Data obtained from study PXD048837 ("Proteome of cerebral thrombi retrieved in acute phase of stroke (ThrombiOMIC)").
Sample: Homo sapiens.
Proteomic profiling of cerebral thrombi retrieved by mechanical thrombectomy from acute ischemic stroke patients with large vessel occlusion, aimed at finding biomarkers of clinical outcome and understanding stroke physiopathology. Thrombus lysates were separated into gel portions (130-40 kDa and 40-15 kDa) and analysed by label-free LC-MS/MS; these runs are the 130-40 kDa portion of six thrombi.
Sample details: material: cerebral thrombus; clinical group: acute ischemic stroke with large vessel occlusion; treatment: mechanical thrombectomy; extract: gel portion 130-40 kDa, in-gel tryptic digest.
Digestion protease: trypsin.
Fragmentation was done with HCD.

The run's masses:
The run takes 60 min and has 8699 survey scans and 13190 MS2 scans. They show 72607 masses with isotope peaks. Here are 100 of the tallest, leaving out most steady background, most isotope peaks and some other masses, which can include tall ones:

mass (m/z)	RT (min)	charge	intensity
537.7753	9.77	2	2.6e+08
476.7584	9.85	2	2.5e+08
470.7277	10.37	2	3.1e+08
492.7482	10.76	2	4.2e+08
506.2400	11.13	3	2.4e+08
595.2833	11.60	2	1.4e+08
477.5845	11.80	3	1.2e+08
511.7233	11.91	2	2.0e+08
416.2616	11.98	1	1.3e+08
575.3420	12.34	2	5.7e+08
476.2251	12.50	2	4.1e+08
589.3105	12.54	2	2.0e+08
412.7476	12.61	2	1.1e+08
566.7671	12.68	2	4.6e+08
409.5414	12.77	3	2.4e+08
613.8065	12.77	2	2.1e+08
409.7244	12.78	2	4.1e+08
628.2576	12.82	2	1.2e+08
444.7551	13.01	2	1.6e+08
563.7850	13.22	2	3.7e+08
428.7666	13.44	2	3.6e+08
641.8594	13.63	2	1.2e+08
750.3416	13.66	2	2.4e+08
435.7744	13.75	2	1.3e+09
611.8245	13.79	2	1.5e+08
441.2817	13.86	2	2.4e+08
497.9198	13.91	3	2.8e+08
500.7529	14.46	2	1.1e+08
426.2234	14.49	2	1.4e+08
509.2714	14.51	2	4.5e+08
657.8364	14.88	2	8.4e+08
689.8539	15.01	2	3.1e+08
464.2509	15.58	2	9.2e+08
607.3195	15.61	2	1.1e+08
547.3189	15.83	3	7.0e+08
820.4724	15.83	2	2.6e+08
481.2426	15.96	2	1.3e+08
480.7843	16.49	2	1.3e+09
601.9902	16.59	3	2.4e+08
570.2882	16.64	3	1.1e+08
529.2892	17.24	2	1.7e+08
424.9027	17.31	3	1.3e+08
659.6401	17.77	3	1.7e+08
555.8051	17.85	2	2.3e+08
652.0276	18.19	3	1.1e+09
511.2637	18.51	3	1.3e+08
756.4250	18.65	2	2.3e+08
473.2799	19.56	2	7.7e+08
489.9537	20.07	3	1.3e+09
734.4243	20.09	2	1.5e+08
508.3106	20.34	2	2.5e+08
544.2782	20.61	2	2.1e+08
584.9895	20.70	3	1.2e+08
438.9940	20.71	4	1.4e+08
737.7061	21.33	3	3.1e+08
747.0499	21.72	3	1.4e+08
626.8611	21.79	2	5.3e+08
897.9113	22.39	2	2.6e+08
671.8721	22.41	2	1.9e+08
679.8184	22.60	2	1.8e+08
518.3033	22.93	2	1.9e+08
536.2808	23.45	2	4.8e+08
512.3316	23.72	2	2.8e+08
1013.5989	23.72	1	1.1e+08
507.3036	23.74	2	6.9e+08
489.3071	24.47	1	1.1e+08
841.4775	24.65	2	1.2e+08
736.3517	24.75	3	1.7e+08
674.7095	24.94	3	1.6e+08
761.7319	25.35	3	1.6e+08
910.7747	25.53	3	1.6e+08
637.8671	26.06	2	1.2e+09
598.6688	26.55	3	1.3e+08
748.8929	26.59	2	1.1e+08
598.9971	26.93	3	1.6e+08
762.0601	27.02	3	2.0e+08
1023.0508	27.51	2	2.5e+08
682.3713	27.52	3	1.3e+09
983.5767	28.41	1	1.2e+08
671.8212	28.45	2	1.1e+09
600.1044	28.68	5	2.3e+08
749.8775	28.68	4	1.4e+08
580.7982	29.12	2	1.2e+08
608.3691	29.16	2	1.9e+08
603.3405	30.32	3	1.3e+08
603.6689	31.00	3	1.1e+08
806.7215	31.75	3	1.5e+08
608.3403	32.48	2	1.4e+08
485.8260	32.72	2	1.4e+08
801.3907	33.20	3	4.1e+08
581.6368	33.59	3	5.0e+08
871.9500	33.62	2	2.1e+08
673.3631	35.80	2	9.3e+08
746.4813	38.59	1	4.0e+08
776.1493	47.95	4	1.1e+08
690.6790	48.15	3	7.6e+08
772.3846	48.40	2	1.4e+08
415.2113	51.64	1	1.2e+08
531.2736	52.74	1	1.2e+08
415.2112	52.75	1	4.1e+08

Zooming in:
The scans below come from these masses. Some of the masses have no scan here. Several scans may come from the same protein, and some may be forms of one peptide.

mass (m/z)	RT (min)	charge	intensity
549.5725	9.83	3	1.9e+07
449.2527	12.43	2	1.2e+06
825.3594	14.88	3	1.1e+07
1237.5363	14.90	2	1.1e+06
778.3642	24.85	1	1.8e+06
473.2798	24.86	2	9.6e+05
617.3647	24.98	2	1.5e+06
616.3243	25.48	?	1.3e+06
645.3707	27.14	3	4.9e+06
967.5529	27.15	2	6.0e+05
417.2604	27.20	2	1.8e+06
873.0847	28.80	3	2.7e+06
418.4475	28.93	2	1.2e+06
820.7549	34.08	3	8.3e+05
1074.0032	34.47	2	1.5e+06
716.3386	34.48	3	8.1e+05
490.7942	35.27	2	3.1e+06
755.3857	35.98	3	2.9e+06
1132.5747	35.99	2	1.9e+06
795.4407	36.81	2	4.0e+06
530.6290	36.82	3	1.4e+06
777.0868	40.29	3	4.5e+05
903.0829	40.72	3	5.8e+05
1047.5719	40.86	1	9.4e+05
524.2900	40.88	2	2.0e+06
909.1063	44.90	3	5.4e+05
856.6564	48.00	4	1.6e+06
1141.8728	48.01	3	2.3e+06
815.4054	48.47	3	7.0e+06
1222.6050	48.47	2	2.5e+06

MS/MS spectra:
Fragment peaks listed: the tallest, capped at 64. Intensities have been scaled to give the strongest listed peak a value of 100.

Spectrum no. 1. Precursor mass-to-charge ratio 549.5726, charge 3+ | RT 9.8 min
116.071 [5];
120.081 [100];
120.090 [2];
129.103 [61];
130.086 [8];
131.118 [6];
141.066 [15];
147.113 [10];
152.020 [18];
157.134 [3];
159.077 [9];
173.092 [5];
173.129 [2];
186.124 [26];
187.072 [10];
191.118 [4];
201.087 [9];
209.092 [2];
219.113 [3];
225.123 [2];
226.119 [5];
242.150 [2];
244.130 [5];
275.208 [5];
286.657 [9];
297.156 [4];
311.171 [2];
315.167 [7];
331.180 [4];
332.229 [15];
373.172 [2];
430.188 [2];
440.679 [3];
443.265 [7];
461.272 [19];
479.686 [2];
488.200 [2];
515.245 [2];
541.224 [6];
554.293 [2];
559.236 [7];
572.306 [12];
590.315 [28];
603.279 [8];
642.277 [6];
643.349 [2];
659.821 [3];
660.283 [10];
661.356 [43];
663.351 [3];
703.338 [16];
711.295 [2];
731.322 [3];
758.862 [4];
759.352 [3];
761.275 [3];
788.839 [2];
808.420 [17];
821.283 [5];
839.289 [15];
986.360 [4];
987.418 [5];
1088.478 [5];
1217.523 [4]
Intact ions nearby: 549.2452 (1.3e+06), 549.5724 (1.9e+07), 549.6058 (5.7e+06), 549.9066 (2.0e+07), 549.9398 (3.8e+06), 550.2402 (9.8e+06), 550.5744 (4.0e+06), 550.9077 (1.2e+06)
Sequences that fit: {"GESGEVTDDEMATRK with a sodium ion in place of a proton (+21.982 Da); the site is not settled": "long shot, 30%"}
Fragment annotation: y1-H2O 129.103; y1-NH3 130.086; y1 147.113; a2 159.077; b2 187.072; b6-H2O 541.224; b6 559.236; b7-H2O 642.277; b7 660.283; y8 987.418

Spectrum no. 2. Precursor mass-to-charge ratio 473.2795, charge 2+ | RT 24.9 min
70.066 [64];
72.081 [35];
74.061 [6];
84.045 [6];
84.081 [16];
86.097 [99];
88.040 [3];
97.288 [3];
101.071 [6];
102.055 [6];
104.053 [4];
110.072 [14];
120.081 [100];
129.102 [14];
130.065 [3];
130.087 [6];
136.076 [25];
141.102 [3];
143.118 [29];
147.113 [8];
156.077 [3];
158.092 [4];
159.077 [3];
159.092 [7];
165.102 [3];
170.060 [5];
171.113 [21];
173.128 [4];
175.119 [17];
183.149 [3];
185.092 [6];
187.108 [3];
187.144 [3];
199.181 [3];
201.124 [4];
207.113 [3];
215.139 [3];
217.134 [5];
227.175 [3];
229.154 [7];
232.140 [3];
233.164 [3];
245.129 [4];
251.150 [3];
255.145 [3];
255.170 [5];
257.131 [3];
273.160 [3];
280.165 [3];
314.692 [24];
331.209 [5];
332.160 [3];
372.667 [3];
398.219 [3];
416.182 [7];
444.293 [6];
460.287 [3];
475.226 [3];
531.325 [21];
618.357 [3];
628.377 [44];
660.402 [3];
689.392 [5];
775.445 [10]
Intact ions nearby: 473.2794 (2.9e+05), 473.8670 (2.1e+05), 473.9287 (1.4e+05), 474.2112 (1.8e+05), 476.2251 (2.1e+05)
Sequences that fit: no reliable match

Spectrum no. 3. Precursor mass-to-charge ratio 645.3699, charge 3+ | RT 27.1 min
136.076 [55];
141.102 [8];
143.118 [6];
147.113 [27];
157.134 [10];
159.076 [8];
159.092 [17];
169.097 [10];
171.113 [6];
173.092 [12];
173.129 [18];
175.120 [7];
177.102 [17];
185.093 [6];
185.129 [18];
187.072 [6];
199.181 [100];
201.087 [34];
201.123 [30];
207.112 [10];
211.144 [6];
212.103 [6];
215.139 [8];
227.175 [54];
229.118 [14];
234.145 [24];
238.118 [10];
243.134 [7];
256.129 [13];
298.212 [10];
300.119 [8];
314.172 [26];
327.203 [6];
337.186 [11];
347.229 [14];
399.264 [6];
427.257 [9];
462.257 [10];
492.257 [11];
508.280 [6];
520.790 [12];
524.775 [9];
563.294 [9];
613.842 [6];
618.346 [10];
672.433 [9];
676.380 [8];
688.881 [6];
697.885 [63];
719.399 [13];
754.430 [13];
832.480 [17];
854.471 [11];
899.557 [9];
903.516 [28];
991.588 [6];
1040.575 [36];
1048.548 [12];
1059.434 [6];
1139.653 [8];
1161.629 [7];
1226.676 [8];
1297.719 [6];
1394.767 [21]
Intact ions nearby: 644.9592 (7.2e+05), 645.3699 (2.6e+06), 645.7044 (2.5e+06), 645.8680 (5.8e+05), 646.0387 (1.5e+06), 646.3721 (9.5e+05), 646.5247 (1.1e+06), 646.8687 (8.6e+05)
Sequences that fit: {"LLAELPASVHALTGVDLSK": "near certain, 99%"}
Fragment annotation: internal-PA-CO 141.102; y1 147.113; internal-LA-CO 157.134; internal-AS 159.076; internal-PA 169.097; internal-AE-CO 173.092; internal-LS-CO 173.129; internal-LA 185.129; a2 199.181; internal-AE 201.087; internal-LS 201.123; internal-LP 211.144; internal-LT 215.139; b2 227.175; internal-DL 229.118; y2 234.145; internal-PAS-H2O 238.118; internal-EL 243.134; internal-PAS 256.129; b3 298.212; internal-LAE 314.172; y3 347.229; a4 399.264; b4 427.257; y4 462.257; internal-PASVH 492.257; y10^2 520.790; internal-PASVHA 563.294; y12^2 613.842; y6 618.346; y14-H2O^2 688.881; y14^2 697.885; y7 719.399; y15^2 754.430; y8 832.480; y17^2 854.471; y9 903.516; y10 1040.575; y11 1139.653; y12 1226.676; y13 1297.719; y14 1394.767

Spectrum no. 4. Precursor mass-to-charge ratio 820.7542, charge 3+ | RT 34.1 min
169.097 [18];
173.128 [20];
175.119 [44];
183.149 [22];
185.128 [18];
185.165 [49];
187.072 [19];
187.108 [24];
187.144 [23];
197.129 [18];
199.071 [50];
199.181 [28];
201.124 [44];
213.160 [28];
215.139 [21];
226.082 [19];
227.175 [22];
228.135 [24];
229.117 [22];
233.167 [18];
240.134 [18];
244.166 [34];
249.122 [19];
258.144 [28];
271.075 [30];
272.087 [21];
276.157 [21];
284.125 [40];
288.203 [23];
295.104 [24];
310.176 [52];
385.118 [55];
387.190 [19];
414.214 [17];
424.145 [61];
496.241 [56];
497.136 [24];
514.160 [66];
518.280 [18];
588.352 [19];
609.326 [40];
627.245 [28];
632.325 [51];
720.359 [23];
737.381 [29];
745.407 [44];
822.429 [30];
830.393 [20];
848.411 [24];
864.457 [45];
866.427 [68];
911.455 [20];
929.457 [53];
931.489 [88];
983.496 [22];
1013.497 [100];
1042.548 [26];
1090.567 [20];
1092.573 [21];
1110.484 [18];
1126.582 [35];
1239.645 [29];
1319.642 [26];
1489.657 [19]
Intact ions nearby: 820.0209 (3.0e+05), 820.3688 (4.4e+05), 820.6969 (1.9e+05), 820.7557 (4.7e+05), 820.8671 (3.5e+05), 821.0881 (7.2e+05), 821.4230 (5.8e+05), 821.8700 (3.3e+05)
Sequences that fit: {"IVTGEQTAELVSDSVWLNIEEK": "very likely, 90%"}
Fragment annotation: a2 185.165; b2 213.160; y2-H2O 258.144; y2 276.157; y3-H2O 387.190; internal-WLN 414.214; y4 518.280; y5 632.325; y6 745.407; b9-H2O 911.455; b9 929.457; y7 931.489; b10 1042.548; y11 1319.642

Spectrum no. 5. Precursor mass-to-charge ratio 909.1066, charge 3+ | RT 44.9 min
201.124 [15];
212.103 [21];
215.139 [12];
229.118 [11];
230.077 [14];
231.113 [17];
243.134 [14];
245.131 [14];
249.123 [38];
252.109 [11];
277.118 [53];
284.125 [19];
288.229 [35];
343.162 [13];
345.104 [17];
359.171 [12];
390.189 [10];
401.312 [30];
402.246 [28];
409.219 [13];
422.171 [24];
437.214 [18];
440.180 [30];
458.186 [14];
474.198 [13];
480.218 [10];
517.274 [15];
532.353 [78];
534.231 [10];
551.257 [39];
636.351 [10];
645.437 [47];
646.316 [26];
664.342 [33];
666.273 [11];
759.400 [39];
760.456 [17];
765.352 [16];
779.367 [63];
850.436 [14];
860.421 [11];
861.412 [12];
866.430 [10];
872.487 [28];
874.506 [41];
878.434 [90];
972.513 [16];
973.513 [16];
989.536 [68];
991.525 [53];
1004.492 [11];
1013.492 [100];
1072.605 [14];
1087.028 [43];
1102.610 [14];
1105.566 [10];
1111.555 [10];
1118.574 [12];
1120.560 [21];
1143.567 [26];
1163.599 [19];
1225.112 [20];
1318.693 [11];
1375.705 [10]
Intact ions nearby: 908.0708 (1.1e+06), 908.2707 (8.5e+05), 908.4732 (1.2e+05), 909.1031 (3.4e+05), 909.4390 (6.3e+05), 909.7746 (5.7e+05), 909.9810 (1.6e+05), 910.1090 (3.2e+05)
Sequences that fit: {"EFYLFPTVFDENESLLLEDNIR with a sodium ion in place of a proton (+21.982 Da); the site is not settled": "toss-up, 40%"}
Fragment annotation: a2 249.123; b2 277.118; internal-DNI 343.162; y3 402.246; b3-H2O 422.171; b3 440.180; y4 517.274; y5 646.316; y6 759.400; y7 872.487; y17-H2O^2 1004.492; y17^2 1013.492; y9 1072.605; y18^2 1087.028; y19^2 1143.567

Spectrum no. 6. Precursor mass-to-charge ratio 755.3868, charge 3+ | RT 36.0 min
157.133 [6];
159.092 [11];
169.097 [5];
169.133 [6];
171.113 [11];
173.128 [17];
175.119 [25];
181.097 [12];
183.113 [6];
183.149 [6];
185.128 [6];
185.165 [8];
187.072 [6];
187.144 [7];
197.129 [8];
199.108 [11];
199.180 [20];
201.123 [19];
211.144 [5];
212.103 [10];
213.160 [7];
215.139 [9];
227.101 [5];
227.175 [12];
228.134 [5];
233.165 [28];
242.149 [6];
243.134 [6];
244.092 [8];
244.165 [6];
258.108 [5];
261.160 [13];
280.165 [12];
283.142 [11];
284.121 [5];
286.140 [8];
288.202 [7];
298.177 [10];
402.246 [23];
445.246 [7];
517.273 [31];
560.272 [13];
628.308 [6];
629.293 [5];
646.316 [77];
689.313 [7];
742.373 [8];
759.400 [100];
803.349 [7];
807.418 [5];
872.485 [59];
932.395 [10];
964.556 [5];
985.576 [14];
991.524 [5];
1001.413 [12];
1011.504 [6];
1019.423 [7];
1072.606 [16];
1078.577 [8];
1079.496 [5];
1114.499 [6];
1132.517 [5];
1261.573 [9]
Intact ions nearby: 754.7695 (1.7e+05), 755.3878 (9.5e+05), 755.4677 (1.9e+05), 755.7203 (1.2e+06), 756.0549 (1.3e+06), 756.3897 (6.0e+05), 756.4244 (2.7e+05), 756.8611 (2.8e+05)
Sequences that fit: {"LFPTVFDENESLLLEDNIR": "near certain, 99%"}
Fragment annotation: internal-PT-CO 171.113; internal-TV-CO 173.128; y1 175.119; internal-PT-H2O 181.097; internal-TV-H2O 183.113; internal-PT 199.108; internal-LL-CO 199.180; internal-TV 201.123; internal-LE-CO 215.139; internal-LL 227.175; internal-NI 228.134; a2 233.165; internal-LE 243.134; internal-EN 244.092; b2 261.160; internal-PTV-H2O 280.165; y2 288.202; internal-PTV 298.177; y3 402.246; internal-FPTV 445.246; y4 517.273; internal-PTVFD 560.272; y5-H2O 628.308; y5-NH3 629.293; y5 646.316; internal-PTVFDE 689.313; y6-NH3 742.373; y6 759.400; y7 872.485; y8 985.576; y9 1072.606; b11-H2O 1261.573

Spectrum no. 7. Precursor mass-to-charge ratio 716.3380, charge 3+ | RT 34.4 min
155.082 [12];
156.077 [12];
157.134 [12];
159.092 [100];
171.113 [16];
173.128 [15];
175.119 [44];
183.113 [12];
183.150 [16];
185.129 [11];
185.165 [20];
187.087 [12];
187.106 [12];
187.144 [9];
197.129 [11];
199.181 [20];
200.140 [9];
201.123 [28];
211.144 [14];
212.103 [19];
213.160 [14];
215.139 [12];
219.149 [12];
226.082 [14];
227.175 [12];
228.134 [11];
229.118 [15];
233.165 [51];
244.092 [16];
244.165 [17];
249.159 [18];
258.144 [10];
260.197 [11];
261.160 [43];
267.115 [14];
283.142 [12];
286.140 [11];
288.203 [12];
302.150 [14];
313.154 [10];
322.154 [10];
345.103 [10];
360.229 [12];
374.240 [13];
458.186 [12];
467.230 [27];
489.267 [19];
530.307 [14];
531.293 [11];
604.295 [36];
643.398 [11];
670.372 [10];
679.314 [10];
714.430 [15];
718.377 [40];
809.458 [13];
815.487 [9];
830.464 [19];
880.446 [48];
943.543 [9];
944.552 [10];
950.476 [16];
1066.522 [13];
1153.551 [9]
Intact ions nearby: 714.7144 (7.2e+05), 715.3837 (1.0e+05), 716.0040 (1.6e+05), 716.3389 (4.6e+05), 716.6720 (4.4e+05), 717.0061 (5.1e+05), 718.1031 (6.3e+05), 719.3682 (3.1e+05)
Sequences that fit: {"FLVFDENESWYLDDNIK": "near certain, 99%"}
Fragment annotation: W immonium 159.092; a2 233.165; y2 260.197; b2 261.160; internal-DDN 345.103; b3 360.229; y3 374.240; internal-LDDN 458.186; y4 489.267; y5 604.295; y7 880.446; y8 1066.522; y9 1153.551

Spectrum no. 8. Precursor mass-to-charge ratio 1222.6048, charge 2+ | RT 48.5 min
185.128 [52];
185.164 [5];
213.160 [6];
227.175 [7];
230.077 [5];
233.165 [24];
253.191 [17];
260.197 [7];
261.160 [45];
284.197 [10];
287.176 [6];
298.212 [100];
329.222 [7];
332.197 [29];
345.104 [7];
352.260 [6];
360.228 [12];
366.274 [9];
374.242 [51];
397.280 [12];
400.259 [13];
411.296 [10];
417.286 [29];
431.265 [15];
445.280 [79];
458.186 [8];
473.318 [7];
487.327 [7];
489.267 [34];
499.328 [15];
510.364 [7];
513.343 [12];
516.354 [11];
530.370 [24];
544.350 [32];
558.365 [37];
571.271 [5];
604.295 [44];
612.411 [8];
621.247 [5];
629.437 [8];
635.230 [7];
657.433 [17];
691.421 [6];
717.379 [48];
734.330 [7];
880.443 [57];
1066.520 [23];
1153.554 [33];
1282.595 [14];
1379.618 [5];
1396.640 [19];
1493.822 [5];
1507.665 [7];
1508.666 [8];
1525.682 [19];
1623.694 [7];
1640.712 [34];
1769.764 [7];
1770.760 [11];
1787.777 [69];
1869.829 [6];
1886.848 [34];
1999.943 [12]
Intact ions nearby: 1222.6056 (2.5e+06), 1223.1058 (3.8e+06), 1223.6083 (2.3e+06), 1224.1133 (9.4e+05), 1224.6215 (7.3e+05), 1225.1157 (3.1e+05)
Relative to scan 7, this peptide measures about 297.20 Da heavier. Recurring here: scan 7's y2, y3, y4, y5, y7, y8 and y9. Shifted by that mass: that scan's b2 to 558.365 (b5 here), b3 to 657.433 (b6 here).
Sequences that fit: {"ALLFLVFDENESWYLDDNIK": "near certain, 99%"}
Fragment annotation: b2 185.128; internal-LV-CO 185.164; internal-LV 213.160; internal-LL 227.175; internal-DN 230.077; internal-LF-CO 233.165; y2 260.197; internal-LF 261.160; b3 298.212; internal-DDN 345.104; internal-FLV 360.228; y3 374.242; a4 417.286; b4 445.280; internal-LDDN 458.186; internal-LLFL 487.327; y4 489.267; a5 530.370; b5 558.365; y5 604.295; a6 629.437; b6 657.433; y6 717.379; y7 880.443; y8 1066.520; y9 1153.554; y10 1282.595; y11-NH3 1379.618; y11 1396.640; y12-H2O 1507.665; y12-NH3 1508.666; y12 1525.682; y13-NH3 1623.694; y13 1640.712; y14-H2O 1769.764; y14-NH3 1770.760; y14 1787.777; y15-NH3 1869.829; y15 1886.848; y16 1999.943

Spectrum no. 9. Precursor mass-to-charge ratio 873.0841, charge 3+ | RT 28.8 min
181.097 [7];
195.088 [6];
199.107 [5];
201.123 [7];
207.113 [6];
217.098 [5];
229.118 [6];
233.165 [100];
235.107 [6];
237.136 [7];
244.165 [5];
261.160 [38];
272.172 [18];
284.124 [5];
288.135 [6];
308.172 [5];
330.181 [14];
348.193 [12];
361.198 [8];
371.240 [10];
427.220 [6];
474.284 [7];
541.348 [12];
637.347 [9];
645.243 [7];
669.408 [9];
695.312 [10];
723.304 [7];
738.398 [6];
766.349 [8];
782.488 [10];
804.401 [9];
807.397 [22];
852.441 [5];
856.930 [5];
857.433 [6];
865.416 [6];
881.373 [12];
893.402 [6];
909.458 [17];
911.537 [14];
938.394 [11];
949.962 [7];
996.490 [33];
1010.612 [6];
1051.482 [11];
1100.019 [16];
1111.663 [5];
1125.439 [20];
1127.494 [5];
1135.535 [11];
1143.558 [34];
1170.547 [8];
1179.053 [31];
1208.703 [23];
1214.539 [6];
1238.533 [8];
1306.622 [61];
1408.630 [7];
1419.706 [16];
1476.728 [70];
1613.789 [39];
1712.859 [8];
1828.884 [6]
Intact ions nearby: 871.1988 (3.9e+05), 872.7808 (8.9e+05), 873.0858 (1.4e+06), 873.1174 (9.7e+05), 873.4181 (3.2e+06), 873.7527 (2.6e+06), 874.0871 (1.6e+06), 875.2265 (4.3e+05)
Sequences that fit: {"LFSAGNEADVHGIYFSGNTYLWR": "near certain, 99%"}
Fragment annotation: internal-HG 195.088; internal-FS-CO 207.113; internal-FS-H2O 217.098; a2 233.165; internal-FS 235.107; internal-VH 237.136; b2 261.160; internal-HGI 308.172; b3-H2O 330.181; b3 348.193; y2 361.198; y3 474.284; y4 637.347; y5 738.398; y13^2 807.397; y6 852.441; y14^2 856.930; y14^2+i 857.433; y7 909.458; y16^2 949.962; y8 996.490; y19^2 1100.019; y20^2 1135.535; y9 1143.558; y21-NH3^2 1170.547; y21^2 1179.053; y10 1306.622; y11 1419.706; y12 1476.728; y13 1613.789; y14 1712.859

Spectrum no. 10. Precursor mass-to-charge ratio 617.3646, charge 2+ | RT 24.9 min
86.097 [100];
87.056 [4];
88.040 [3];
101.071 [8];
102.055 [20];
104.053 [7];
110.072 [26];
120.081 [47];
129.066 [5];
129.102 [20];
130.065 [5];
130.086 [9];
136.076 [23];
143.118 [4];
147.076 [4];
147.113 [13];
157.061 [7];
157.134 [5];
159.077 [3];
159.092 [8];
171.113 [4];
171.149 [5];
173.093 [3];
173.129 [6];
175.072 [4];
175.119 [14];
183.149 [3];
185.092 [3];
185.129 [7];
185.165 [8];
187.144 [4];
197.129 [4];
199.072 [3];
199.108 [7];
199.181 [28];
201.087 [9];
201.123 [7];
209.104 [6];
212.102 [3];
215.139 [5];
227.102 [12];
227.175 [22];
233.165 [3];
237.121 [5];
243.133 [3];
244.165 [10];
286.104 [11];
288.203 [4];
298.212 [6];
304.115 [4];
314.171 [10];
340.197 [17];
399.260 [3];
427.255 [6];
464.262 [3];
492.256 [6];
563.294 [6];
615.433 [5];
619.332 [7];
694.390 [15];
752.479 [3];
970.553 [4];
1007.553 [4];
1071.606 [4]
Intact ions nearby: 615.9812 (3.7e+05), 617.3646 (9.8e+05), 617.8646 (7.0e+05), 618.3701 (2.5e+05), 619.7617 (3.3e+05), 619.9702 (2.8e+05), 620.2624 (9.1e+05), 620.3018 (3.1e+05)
Relative to scan 3, the neutral mass is about 700.37 Da lighter. The peaks in common include scan 3's b2, b3 and b4. Moved by the same mass: scan 3's y10 to 340.197 (y3 here), y14 to 694.390 (y7 here).
Sequences that fit: {"LLAELPASVHAL": "toss-up, 60%"}
Fragment annotation: L/I immonium 86.097; E immonium 102.055; H immonium 110.072; y2-H2O 185.129; a2 199.181; b2 227.175; b3 298.212; internal-LAE 314.171; y3 340.197; a4 399.260; b4 427.255; internal-PASVH 492.256; internal-PASVHA 563.294; y7 694.390; y10 1007.553

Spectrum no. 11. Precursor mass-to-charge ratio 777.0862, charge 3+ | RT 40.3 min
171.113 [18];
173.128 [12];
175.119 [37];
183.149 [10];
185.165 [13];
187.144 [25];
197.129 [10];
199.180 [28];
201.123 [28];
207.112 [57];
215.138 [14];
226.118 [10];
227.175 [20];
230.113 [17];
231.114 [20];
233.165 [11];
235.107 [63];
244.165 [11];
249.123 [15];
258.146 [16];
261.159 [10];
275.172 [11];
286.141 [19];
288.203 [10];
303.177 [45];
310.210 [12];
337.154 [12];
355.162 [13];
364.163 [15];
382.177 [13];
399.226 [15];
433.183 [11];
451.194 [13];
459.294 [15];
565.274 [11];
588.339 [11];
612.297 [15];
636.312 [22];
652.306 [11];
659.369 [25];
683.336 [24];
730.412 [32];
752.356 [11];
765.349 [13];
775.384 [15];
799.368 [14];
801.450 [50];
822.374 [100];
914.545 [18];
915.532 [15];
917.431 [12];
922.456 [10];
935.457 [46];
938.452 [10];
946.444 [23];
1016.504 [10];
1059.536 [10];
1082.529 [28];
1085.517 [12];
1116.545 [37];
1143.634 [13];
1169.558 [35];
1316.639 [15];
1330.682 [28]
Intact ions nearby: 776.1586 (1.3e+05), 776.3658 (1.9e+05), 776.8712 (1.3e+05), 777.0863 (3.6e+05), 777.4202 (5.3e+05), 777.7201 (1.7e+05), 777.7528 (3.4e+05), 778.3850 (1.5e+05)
Sequences that fit: {"VAPGAESAVASFVTQLAAAEALQK": "very likely, 90%"}
Fragment annotation: b2 171.113; y2-NH3 258.146; y2 275.172; y4 459.294; y5 588.339; b7 612.297; y6 659.369; b8 683.336; y7 730.412; y8 801.450; y9 914.545; b11-H2O 922.456; y11 1143.634

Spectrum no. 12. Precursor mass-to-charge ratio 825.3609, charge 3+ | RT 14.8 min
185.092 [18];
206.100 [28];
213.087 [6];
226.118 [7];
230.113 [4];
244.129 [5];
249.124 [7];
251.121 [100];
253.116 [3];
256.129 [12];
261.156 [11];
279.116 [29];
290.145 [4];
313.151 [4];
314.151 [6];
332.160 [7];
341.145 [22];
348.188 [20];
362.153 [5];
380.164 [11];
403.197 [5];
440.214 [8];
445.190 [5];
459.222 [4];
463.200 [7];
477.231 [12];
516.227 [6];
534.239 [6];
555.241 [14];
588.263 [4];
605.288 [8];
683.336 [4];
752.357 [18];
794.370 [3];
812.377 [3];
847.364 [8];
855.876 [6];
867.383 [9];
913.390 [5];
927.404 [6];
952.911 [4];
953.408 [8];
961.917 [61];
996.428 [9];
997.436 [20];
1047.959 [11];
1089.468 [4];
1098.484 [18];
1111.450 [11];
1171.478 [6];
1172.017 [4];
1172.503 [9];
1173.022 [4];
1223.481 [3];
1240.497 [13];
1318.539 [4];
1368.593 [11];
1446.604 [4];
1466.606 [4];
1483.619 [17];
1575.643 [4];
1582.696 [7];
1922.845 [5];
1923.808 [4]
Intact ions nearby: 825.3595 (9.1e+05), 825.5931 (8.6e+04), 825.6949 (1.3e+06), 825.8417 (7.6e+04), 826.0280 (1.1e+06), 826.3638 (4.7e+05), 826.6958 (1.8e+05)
Sequences that fit: {"MFTTAPDQVDKEDEDFQESNK": "near certain, 99%"}
Fragment annotation: internal-PD-CO 185.092; internal-PD 213.087; y4-H2O^2 230.113; y2-NH3 244.129; internal-FT 249.124; a2 251.121; y2 261.156; b2 279.116; internal-PDQ 341.145; y3 348.188; b3-H2O 362.153; b3 380.164; internal-PDQV 440.214; y4-H2O 459.222; b4-H2O 463.200; y4 477.231; b5-H2O 534.239; internal-PDQVD 555.241; y5-NH3 588.263; y5 605.288; internal-PDQVDK 683.336; y6 752.357; y14-NH3^2 847.364; y14^2 855.876; y7 867.383; y15^2 913.390; y16-H2O^2 952.911; y16-NH3^2 953.408; y16^2 961.917; y8 996.428; y17^2 997.436; y18^2 1047.959; y19^2 1098.484; y9 1111.450; y20^2 1172.017; y10-NH3 1223.481; y10 1240.497; y11 1368.593; y12-NH3 1466.606; y12 1483.619; y13 1582.696

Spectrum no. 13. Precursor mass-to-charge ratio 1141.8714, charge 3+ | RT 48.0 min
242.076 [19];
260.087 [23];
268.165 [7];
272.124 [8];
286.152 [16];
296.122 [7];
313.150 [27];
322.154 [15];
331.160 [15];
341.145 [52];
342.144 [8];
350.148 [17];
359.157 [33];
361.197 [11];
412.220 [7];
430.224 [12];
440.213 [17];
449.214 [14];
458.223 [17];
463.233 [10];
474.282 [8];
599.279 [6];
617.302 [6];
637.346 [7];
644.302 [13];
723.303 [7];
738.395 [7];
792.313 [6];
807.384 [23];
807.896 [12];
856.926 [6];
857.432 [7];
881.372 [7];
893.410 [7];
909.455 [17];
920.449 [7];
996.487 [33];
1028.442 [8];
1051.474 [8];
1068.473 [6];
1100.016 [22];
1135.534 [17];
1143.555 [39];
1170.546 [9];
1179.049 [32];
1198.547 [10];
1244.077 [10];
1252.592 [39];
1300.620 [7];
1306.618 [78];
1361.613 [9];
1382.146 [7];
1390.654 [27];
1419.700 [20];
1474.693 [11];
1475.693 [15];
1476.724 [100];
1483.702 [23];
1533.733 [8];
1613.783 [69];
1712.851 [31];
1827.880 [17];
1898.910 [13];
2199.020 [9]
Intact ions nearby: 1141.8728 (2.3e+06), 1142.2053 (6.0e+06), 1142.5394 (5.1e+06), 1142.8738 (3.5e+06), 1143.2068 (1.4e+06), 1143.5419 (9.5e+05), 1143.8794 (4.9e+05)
Compared with scan 9, the neutral mass is about 806.36 Da heavier. The peaks in common include that scan's y11, y12, y13, y14, y14^2, y19^2, y20^2 and y21^2.
Sequences that fit: {"GDSVVWYLFSAGNEADVHGIYFSGNTYLWR": "near certain, 99%"}
Fragment annotation: b3-H2O 242.076; b3 260.087; internal-WY-CO 322.154; a4 331.160; b4-H2O 341.145; internal-WY 350.148; b4 359.157; y2 361.197; b5-H2O 440.213; internal-VWY 449.214; b5 458.223; internal-WYL 463.233; y3 474.282; y4 637.346; b6 644.302; y5 738.395; y14^2 856.926; y14^2+i 857.432; y7 909.455; b8 920.449; y8 996.487; y19^2 1100.016; y20^2 1135.534; y9 1143.555; y21-NH3^2 1170.546; y21^2 1179.049; y22-NH3^2 1244.077; y22^2 1252.592; y23-NH3^2 1300.620; y10 1306.618; y24-NH3^2 1382.146; y24^2 1390.654; y11 1419.700; y25-H2O^2 1474.693; y12 1476.724; y25^2 1483.702; y13 1613.783; y14 1712.851; y15 1827.880; y16 1898.910; y19 2199.020

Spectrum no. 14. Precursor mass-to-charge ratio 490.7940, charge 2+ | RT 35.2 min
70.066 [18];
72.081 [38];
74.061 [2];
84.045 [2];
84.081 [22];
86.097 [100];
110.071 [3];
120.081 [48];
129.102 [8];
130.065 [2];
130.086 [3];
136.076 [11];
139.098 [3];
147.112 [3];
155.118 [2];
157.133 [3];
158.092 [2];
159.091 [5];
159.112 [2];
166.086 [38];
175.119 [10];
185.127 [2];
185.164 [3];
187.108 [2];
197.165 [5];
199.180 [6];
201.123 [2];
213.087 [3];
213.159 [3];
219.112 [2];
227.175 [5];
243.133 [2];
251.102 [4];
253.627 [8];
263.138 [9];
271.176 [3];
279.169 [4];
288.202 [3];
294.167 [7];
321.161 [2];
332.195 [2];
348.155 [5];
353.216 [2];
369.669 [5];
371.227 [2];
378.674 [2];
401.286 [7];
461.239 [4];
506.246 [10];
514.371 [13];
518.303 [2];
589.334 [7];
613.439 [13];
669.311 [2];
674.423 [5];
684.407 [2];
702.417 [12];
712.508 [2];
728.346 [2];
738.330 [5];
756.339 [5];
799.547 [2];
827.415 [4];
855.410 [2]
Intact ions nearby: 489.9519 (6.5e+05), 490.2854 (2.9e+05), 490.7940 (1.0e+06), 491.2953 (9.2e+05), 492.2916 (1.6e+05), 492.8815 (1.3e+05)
Sequences that fit: {"KLEFALLF": "near certain, 98%"}
Fragment annotation: E-H2O immonium 84.045; K-NH3 immonium 84.081; L/I immonium 86.097; F immonium 120.081; internal-AL-CO 157.133; y1 166.086; internal-AL 185.127; internal-LL-CO 199.180; internal-FA 219.112; internal-LL 227.175; internal-LE 243.133; y2 279.169; internal-FAL 332.195; internal-EFA 348.155; b3-H2O 353.216; b3 371.227; internal-LEFA 461.239; b5 589.334; a6 674.423; b6-H2O 684.407; b6 702.417

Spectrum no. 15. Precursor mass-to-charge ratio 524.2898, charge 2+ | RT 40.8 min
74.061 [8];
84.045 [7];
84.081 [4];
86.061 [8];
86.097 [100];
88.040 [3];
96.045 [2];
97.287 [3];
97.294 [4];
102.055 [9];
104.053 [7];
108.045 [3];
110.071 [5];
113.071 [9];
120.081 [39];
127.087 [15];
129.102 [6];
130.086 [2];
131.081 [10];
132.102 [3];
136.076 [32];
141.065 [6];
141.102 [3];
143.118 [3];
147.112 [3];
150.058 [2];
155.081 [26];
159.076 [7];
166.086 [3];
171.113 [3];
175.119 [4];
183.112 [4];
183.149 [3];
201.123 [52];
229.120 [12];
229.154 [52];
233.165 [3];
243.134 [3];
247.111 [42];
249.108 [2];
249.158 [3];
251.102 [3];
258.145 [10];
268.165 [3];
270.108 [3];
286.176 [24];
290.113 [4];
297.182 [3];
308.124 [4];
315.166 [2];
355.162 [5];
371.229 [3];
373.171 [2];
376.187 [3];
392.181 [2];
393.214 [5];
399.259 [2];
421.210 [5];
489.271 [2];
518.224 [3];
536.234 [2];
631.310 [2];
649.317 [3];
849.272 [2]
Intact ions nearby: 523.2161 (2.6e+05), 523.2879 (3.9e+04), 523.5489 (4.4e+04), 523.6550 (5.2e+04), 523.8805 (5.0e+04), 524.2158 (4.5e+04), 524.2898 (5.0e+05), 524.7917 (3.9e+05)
Sequences that fit: {"DLYSGLIGPL": "near certain, 99%"}
Fragment annotation: L/I immonium 86.097; a1 88.040; internal-GP-CO 127.087; y1 132.102; Y immonium 136.076; internal-GL-CO 143.118; internal-GP 155.081; internal-GL 171.113; a2 201.123; b2 229.120; y2 229.154; internal-YS 251.102; internal-SGL 258.145; y3-H2O 268.165; y3 286.176; internal-YSG-H2O 290.113; internal-YSG 308.124; internal-SGLI 371.229; b3 392.181; y4 399.259; internal-LYSG 421.210; b5-H2O 518.224; b5 536.234; b6-H2O 631.310; b6 649.317

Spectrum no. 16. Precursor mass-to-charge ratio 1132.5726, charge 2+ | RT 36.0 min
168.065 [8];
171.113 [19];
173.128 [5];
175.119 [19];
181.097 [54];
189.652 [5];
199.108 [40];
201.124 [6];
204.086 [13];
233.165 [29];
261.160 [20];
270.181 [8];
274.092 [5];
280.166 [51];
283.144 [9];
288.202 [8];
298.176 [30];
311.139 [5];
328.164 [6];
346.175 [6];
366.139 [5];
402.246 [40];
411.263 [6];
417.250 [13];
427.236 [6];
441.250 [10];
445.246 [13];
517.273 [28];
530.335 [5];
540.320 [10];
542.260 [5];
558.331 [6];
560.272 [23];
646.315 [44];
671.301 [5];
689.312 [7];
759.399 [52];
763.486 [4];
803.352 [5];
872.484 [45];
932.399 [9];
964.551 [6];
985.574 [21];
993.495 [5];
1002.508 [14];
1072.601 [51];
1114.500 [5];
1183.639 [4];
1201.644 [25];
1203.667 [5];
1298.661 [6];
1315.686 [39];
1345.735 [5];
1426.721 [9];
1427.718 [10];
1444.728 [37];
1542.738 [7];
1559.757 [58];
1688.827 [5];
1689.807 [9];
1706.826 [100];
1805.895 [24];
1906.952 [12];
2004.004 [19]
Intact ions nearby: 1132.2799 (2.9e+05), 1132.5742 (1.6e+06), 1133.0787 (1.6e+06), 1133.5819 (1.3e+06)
Same neutral mass as scan 6, at another charge and at about the same time. Recurring here: that scan's y2, y3, y4, y5, y6, y7, y8 and y9.
Sequences that fit: {"LFPTVFDENESLLLEDNIR": "near certain, 99%"}
Fragment annotation: internal-PT-CO 171.113; internal-TV-CO 173.128; y1 175.119; internal-PT-H2O 181.097; internal-PT 199.108; internal-TV 201.124; a2 233.165; b2 261.160; internal-PTV-H2O 280.166; y2 288.202; internal-PTV 298.176; internal-FPT-H2O 328.164; internal-FPT 346.175; y3 402.246; b4-H2O 441.250; internal-FPTV 445.246; y4 517.273; a5 530.335; b5-H2O 540.320; b5 558.331; internal-PTVFD 560.272; y5 646.315; internal-PTVFDE 689.312; y6 759.399; y7 872.484; y8 985.574; y17-H2O^2 993.495; y17^2 1002.508; y9 1072.601; y10-H2O 1183.639; y10 1201.644; y11-NH3 1298.661; y11 1315.686; y12-H2O 1426.721; y12-H2O+i 1427.718; y12 1444.728; y13-NH3 1542.738; y13 1559.757; y14-H2O 1688.827; y14-NH3 1689.807; y14 1706.826; y15 1805.895; y16 1906.952; y17 2004.004

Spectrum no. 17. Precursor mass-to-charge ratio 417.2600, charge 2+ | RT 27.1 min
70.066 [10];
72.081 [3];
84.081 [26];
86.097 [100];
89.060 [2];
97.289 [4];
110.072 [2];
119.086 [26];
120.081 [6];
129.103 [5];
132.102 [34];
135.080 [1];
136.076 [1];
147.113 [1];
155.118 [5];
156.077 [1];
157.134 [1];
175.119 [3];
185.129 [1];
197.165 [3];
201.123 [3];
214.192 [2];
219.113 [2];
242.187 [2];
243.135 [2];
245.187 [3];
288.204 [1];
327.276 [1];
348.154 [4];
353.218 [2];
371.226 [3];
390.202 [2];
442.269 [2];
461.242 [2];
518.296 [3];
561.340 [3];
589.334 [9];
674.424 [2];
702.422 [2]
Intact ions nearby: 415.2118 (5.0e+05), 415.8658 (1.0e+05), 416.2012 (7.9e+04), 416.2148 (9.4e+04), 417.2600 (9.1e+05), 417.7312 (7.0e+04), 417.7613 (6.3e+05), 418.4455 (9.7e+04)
Relative to scan 14, this peptide measures about 147.07 Da lighter. The peaks in common include that scan's b3, b5 and b6. Shifted by that mass: scan 14's y2 to 132.102 (y1 here).
Sequences that fit: {"KLEFALL": "very likely, 95%"}
Fragment annotation: K-NH3 immonium 84.081; L/I immonium 86.097; F immonium 120.081; y1 132.102; internal-AL-CO 157.134; internal-AL 185.129; a2 214.192; internal-FA 219.113; b2 242.187; internal-LE 243.135; y2 245.187; internal-EFA 348.154; b3-H2O 353.218; b3 371.226; internal-LEF 390.202; internal-LEFA 461.242; b4 518.296; a5 561.340; b5 589.334; a6 674.424; b6 702.422

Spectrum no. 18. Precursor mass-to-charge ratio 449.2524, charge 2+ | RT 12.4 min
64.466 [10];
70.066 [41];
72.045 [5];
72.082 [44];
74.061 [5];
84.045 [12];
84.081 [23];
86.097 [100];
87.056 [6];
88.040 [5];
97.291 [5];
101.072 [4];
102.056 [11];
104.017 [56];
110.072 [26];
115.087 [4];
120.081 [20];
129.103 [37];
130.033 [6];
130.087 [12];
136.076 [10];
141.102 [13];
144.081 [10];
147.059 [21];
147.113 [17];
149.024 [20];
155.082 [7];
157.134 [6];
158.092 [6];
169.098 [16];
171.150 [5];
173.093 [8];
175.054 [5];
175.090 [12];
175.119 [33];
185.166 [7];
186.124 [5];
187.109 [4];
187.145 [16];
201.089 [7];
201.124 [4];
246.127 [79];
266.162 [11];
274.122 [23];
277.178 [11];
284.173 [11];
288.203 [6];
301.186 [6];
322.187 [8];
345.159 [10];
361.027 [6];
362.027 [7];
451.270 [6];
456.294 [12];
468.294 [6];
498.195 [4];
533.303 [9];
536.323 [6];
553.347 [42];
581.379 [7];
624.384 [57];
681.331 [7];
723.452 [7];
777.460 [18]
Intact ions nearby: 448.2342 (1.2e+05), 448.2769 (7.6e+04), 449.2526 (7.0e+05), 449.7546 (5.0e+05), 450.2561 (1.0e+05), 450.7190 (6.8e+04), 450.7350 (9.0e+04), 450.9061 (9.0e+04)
Sequences that fit: {"C(pam)VAPPALR": "near certain, 99%"}
Fragment annotation: P immonium 70.066; V immonium 72.082; L/I immonium 86.097; internal-AP-CO 141.102; a1 147.059; y1-NH3 158.092; internal-AP 169.098; y1 175.119; a2 246.127; b2 274.122; y5^2 277.178; y2 288.203; b3 345.159; y4 456.294; y5-NH3 536.323; y5 553.347; y6 624.384; y7 723.452

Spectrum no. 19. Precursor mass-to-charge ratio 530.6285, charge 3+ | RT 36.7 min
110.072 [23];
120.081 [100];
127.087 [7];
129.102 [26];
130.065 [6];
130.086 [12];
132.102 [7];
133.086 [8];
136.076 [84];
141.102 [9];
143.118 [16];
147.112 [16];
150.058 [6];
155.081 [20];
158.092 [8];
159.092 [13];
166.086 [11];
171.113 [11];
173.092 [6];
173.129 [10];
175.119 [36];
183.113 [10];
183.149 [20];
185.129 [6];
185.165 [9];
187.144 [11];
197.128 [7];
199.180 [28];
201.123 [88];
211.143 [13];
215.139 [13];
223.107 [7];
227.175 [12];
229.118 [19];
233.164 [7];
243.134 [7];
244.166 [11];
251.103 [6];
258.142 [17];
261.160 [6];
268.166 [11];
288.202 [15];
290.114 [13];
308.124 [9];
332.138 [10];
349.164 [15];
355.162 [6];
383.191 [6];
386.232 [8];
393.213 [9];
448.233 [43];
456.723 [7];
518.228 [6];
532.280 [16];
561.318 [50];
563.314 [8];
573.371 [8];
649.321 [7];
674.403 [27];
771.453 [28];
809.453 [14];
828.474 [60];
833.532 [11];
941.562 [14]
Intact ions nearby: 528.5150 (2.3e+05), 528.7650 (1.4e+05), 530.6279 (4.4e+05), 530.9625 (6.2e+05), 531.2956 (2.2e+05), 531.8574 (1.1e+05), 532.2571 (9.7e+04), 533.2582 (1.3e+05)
Against scan 15, this peptide measures about 542.30 Da heavier. Recurring here: scan 15's b2 and b6. Moved by the same mass: that scan's y1 to 674.403 (y5 here), y2 to 771.453 (y6 here), y3 to 828.474 (y7 here), y4 to 941.562 (y8 here).
Sequences that fit: {"DLYSGLIGPLIVC(pam)R": "near certain, 99%"}
Fragment annotation: internal-GP-CO 127.087; Y immonium 136.076; internal-GL-CO 143.118; internal-GP 155.081; y1-NH3 158.092; internal-GL 171.113; y1 175.119; internal-PL-CO 183.149; internal-LI-CO 199.180; a2 201.123; internal-PL 211.143; internal-YS-CO 223.107; internal-LI 227.175; b2 229.118; internal-YS 251.103; internal-IGP 268.166; internal-YSG-H2O 290.114; internal-YSG 308.124; y2-NH3 332.138; y2 349.164; y6^2 386.232; y3 448.233; b5-H2O 518.228; y4 561.318; b6 649.321; y5 674.403; y6 771.453; y7 828.474; y8 941.562

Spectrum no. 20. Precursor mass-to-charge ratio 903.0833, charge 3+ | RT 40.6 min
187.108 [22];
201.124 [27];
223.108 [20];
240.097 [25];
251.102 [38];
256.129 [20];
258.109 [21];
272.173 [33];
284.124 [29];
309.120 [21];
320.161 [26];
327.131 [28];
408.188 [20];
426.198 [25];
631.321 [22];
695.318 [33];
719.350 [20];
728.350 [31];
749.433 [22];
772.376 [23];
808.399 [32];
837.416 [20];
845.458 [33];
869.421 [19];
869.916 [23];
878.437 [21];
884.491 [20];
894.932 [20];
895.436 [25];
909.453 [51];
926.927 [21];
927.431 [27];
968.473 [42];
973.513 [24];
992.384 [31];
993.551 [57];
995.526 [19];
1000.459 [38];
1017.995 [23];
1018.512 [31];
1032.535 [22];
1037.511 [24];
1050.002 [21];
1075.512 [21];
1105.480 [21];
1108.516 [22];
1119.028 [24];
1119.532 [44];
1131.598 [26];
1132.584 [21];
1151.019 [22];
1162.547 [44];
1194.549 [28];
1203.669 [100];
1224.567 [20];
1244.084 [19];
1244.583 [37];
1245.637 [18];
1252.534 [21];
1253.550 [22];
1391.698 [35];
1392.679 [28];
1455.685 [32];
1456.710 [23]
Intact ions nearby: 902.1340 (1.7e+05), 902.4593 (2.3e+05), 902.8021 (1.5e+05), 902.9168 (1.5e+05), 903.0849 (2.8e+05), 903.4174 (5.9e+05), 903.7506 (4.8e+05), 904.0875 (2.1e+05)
Sequences that fit: {"GVYSSDVFDIFPGTYQTLEM(ox)FPR with a sodium ion in place of a proton (+21.982 Da); the site is not settled": "very likely, 90%"}
Fragment annotation: internal-PGT 256.129; y2 272.173; b3 320.161; y5-CH4SO 631.321; y5 695.318; y12-H2O^2 719.350; y12^2 728.350; y6 808.399; y15-CH4SO^2 894.932; y15-CH4SO^2+i 895.436; y7 909.453; y15^2 926.927; y15^2+i 927.431; y8-CH4SO 973.513; b9 992.384; y16^2 1000.459; y17-CH4SO^2 1017.995; y8 1037.511; y17^2 1050.002; b10 1105.480; y19-CH4SO^2 1119.028; y19-CH4SO^2+i 1119.532; y19^2 1151.019; y20-CH4SO^2 1162.547; y20^2 1194.549; b11 1252.534; y12-CH4SO 1391.698; y12 1455.685

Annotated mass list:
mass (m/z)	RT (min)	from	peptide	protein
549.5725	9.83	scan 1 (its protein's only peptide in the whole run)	GESGEVTDDEMATRK with a sodium ion in place of a proton (+21.982 Da); the site is not settled (only a guess)	PLCE1, if the peptide is right (rests on one peptide)
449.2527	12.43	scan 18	C(pam)VAPPALR	GP1BB
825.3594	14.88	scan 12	MFTTAPDQVDKEDEDFQESNK	CP
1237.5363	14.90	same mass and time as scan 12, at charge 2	MFTTAPDQVDKEDEDFQESNK	CP
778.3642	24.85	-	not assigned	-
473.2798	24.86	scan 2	not assigned	-
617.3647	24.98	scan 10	LLAELPASVHAL (uncertain)	FLOT2, if the peptide is right
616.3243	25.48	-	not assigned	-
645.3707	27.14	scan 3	LLAELPASVHALTGVDLSK	FLOT2
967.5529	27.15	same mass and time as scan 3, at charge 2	LLAELPASVHALTGVDLSK	FLOT2
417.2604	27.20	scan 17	KLEFALL	CP
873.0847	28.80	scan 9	LFSAGNEADVHGIYFSGNTYLWR	CP
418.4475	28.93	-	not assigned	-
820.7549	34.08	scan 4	IVTGEQTAELVSDSVWLNIEEK	C5
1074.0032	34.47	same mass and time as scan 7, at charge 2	FLVFDENESWYLDDNIK	CP
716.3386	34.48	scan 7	FLVFDENESWYLDDNIK	CP
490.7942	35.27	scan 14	KLEFALLF	CP
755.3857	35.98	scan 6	LFPTVFDENESLLLEDNIR	CP
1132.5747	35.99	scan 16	LFPTVFDENESLLLEDNIR	CP
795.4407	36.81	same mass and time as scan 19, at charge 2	DLYSGLIGPLIVC(pam)R	CP
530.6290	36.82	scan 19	DLYSGLIGPLIVC(pam)R	CP
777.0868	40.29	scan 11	VAPGAESAVASFVTQLAAAEALQK	NCSTN
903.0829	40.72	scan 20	GVYSSDVFDIFPGTYQTLEM(ox)FPR with a sodium ion in place of a proton (+21.982 Da) (unlocalised)	CP
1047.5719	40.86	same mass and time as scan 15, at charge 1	DLYSGLIGPL	CP
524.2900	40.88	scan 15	DLYSGLIGPL	CP
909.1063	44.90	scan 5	EFYLFPTVFDENESLLLEDNIR with a sodium ion in place of a proton (+21.982 Da) (unlocalised) (only a guess)	CP, if the peptide is right
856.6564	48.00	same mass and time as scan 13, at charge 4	GDSVVWYLFSAGNEADVHGIYFSGNTYLWR	CP
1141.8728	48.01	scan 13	GDSVVWYLFSAGNEADVHGIYFSGNTYLWR	CP
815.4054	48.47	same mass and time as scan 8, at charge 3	ALLFLVFDENESWYLDDNIK	CP
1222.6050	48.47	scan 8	ALLFLVFDENESWYLDDNIK	CP

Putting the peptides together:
- Scans 6, 7, 8, 9, 12, 13, 14, 15, 16, 17, 19 and 20: 11 peptides of Ceruloplasmin (CP, P00450). These scans cover residues 580-619, 639-668, 888-901, 913-936 and 1009-1031 of its 1065 residues. Scan 5 may belong here too.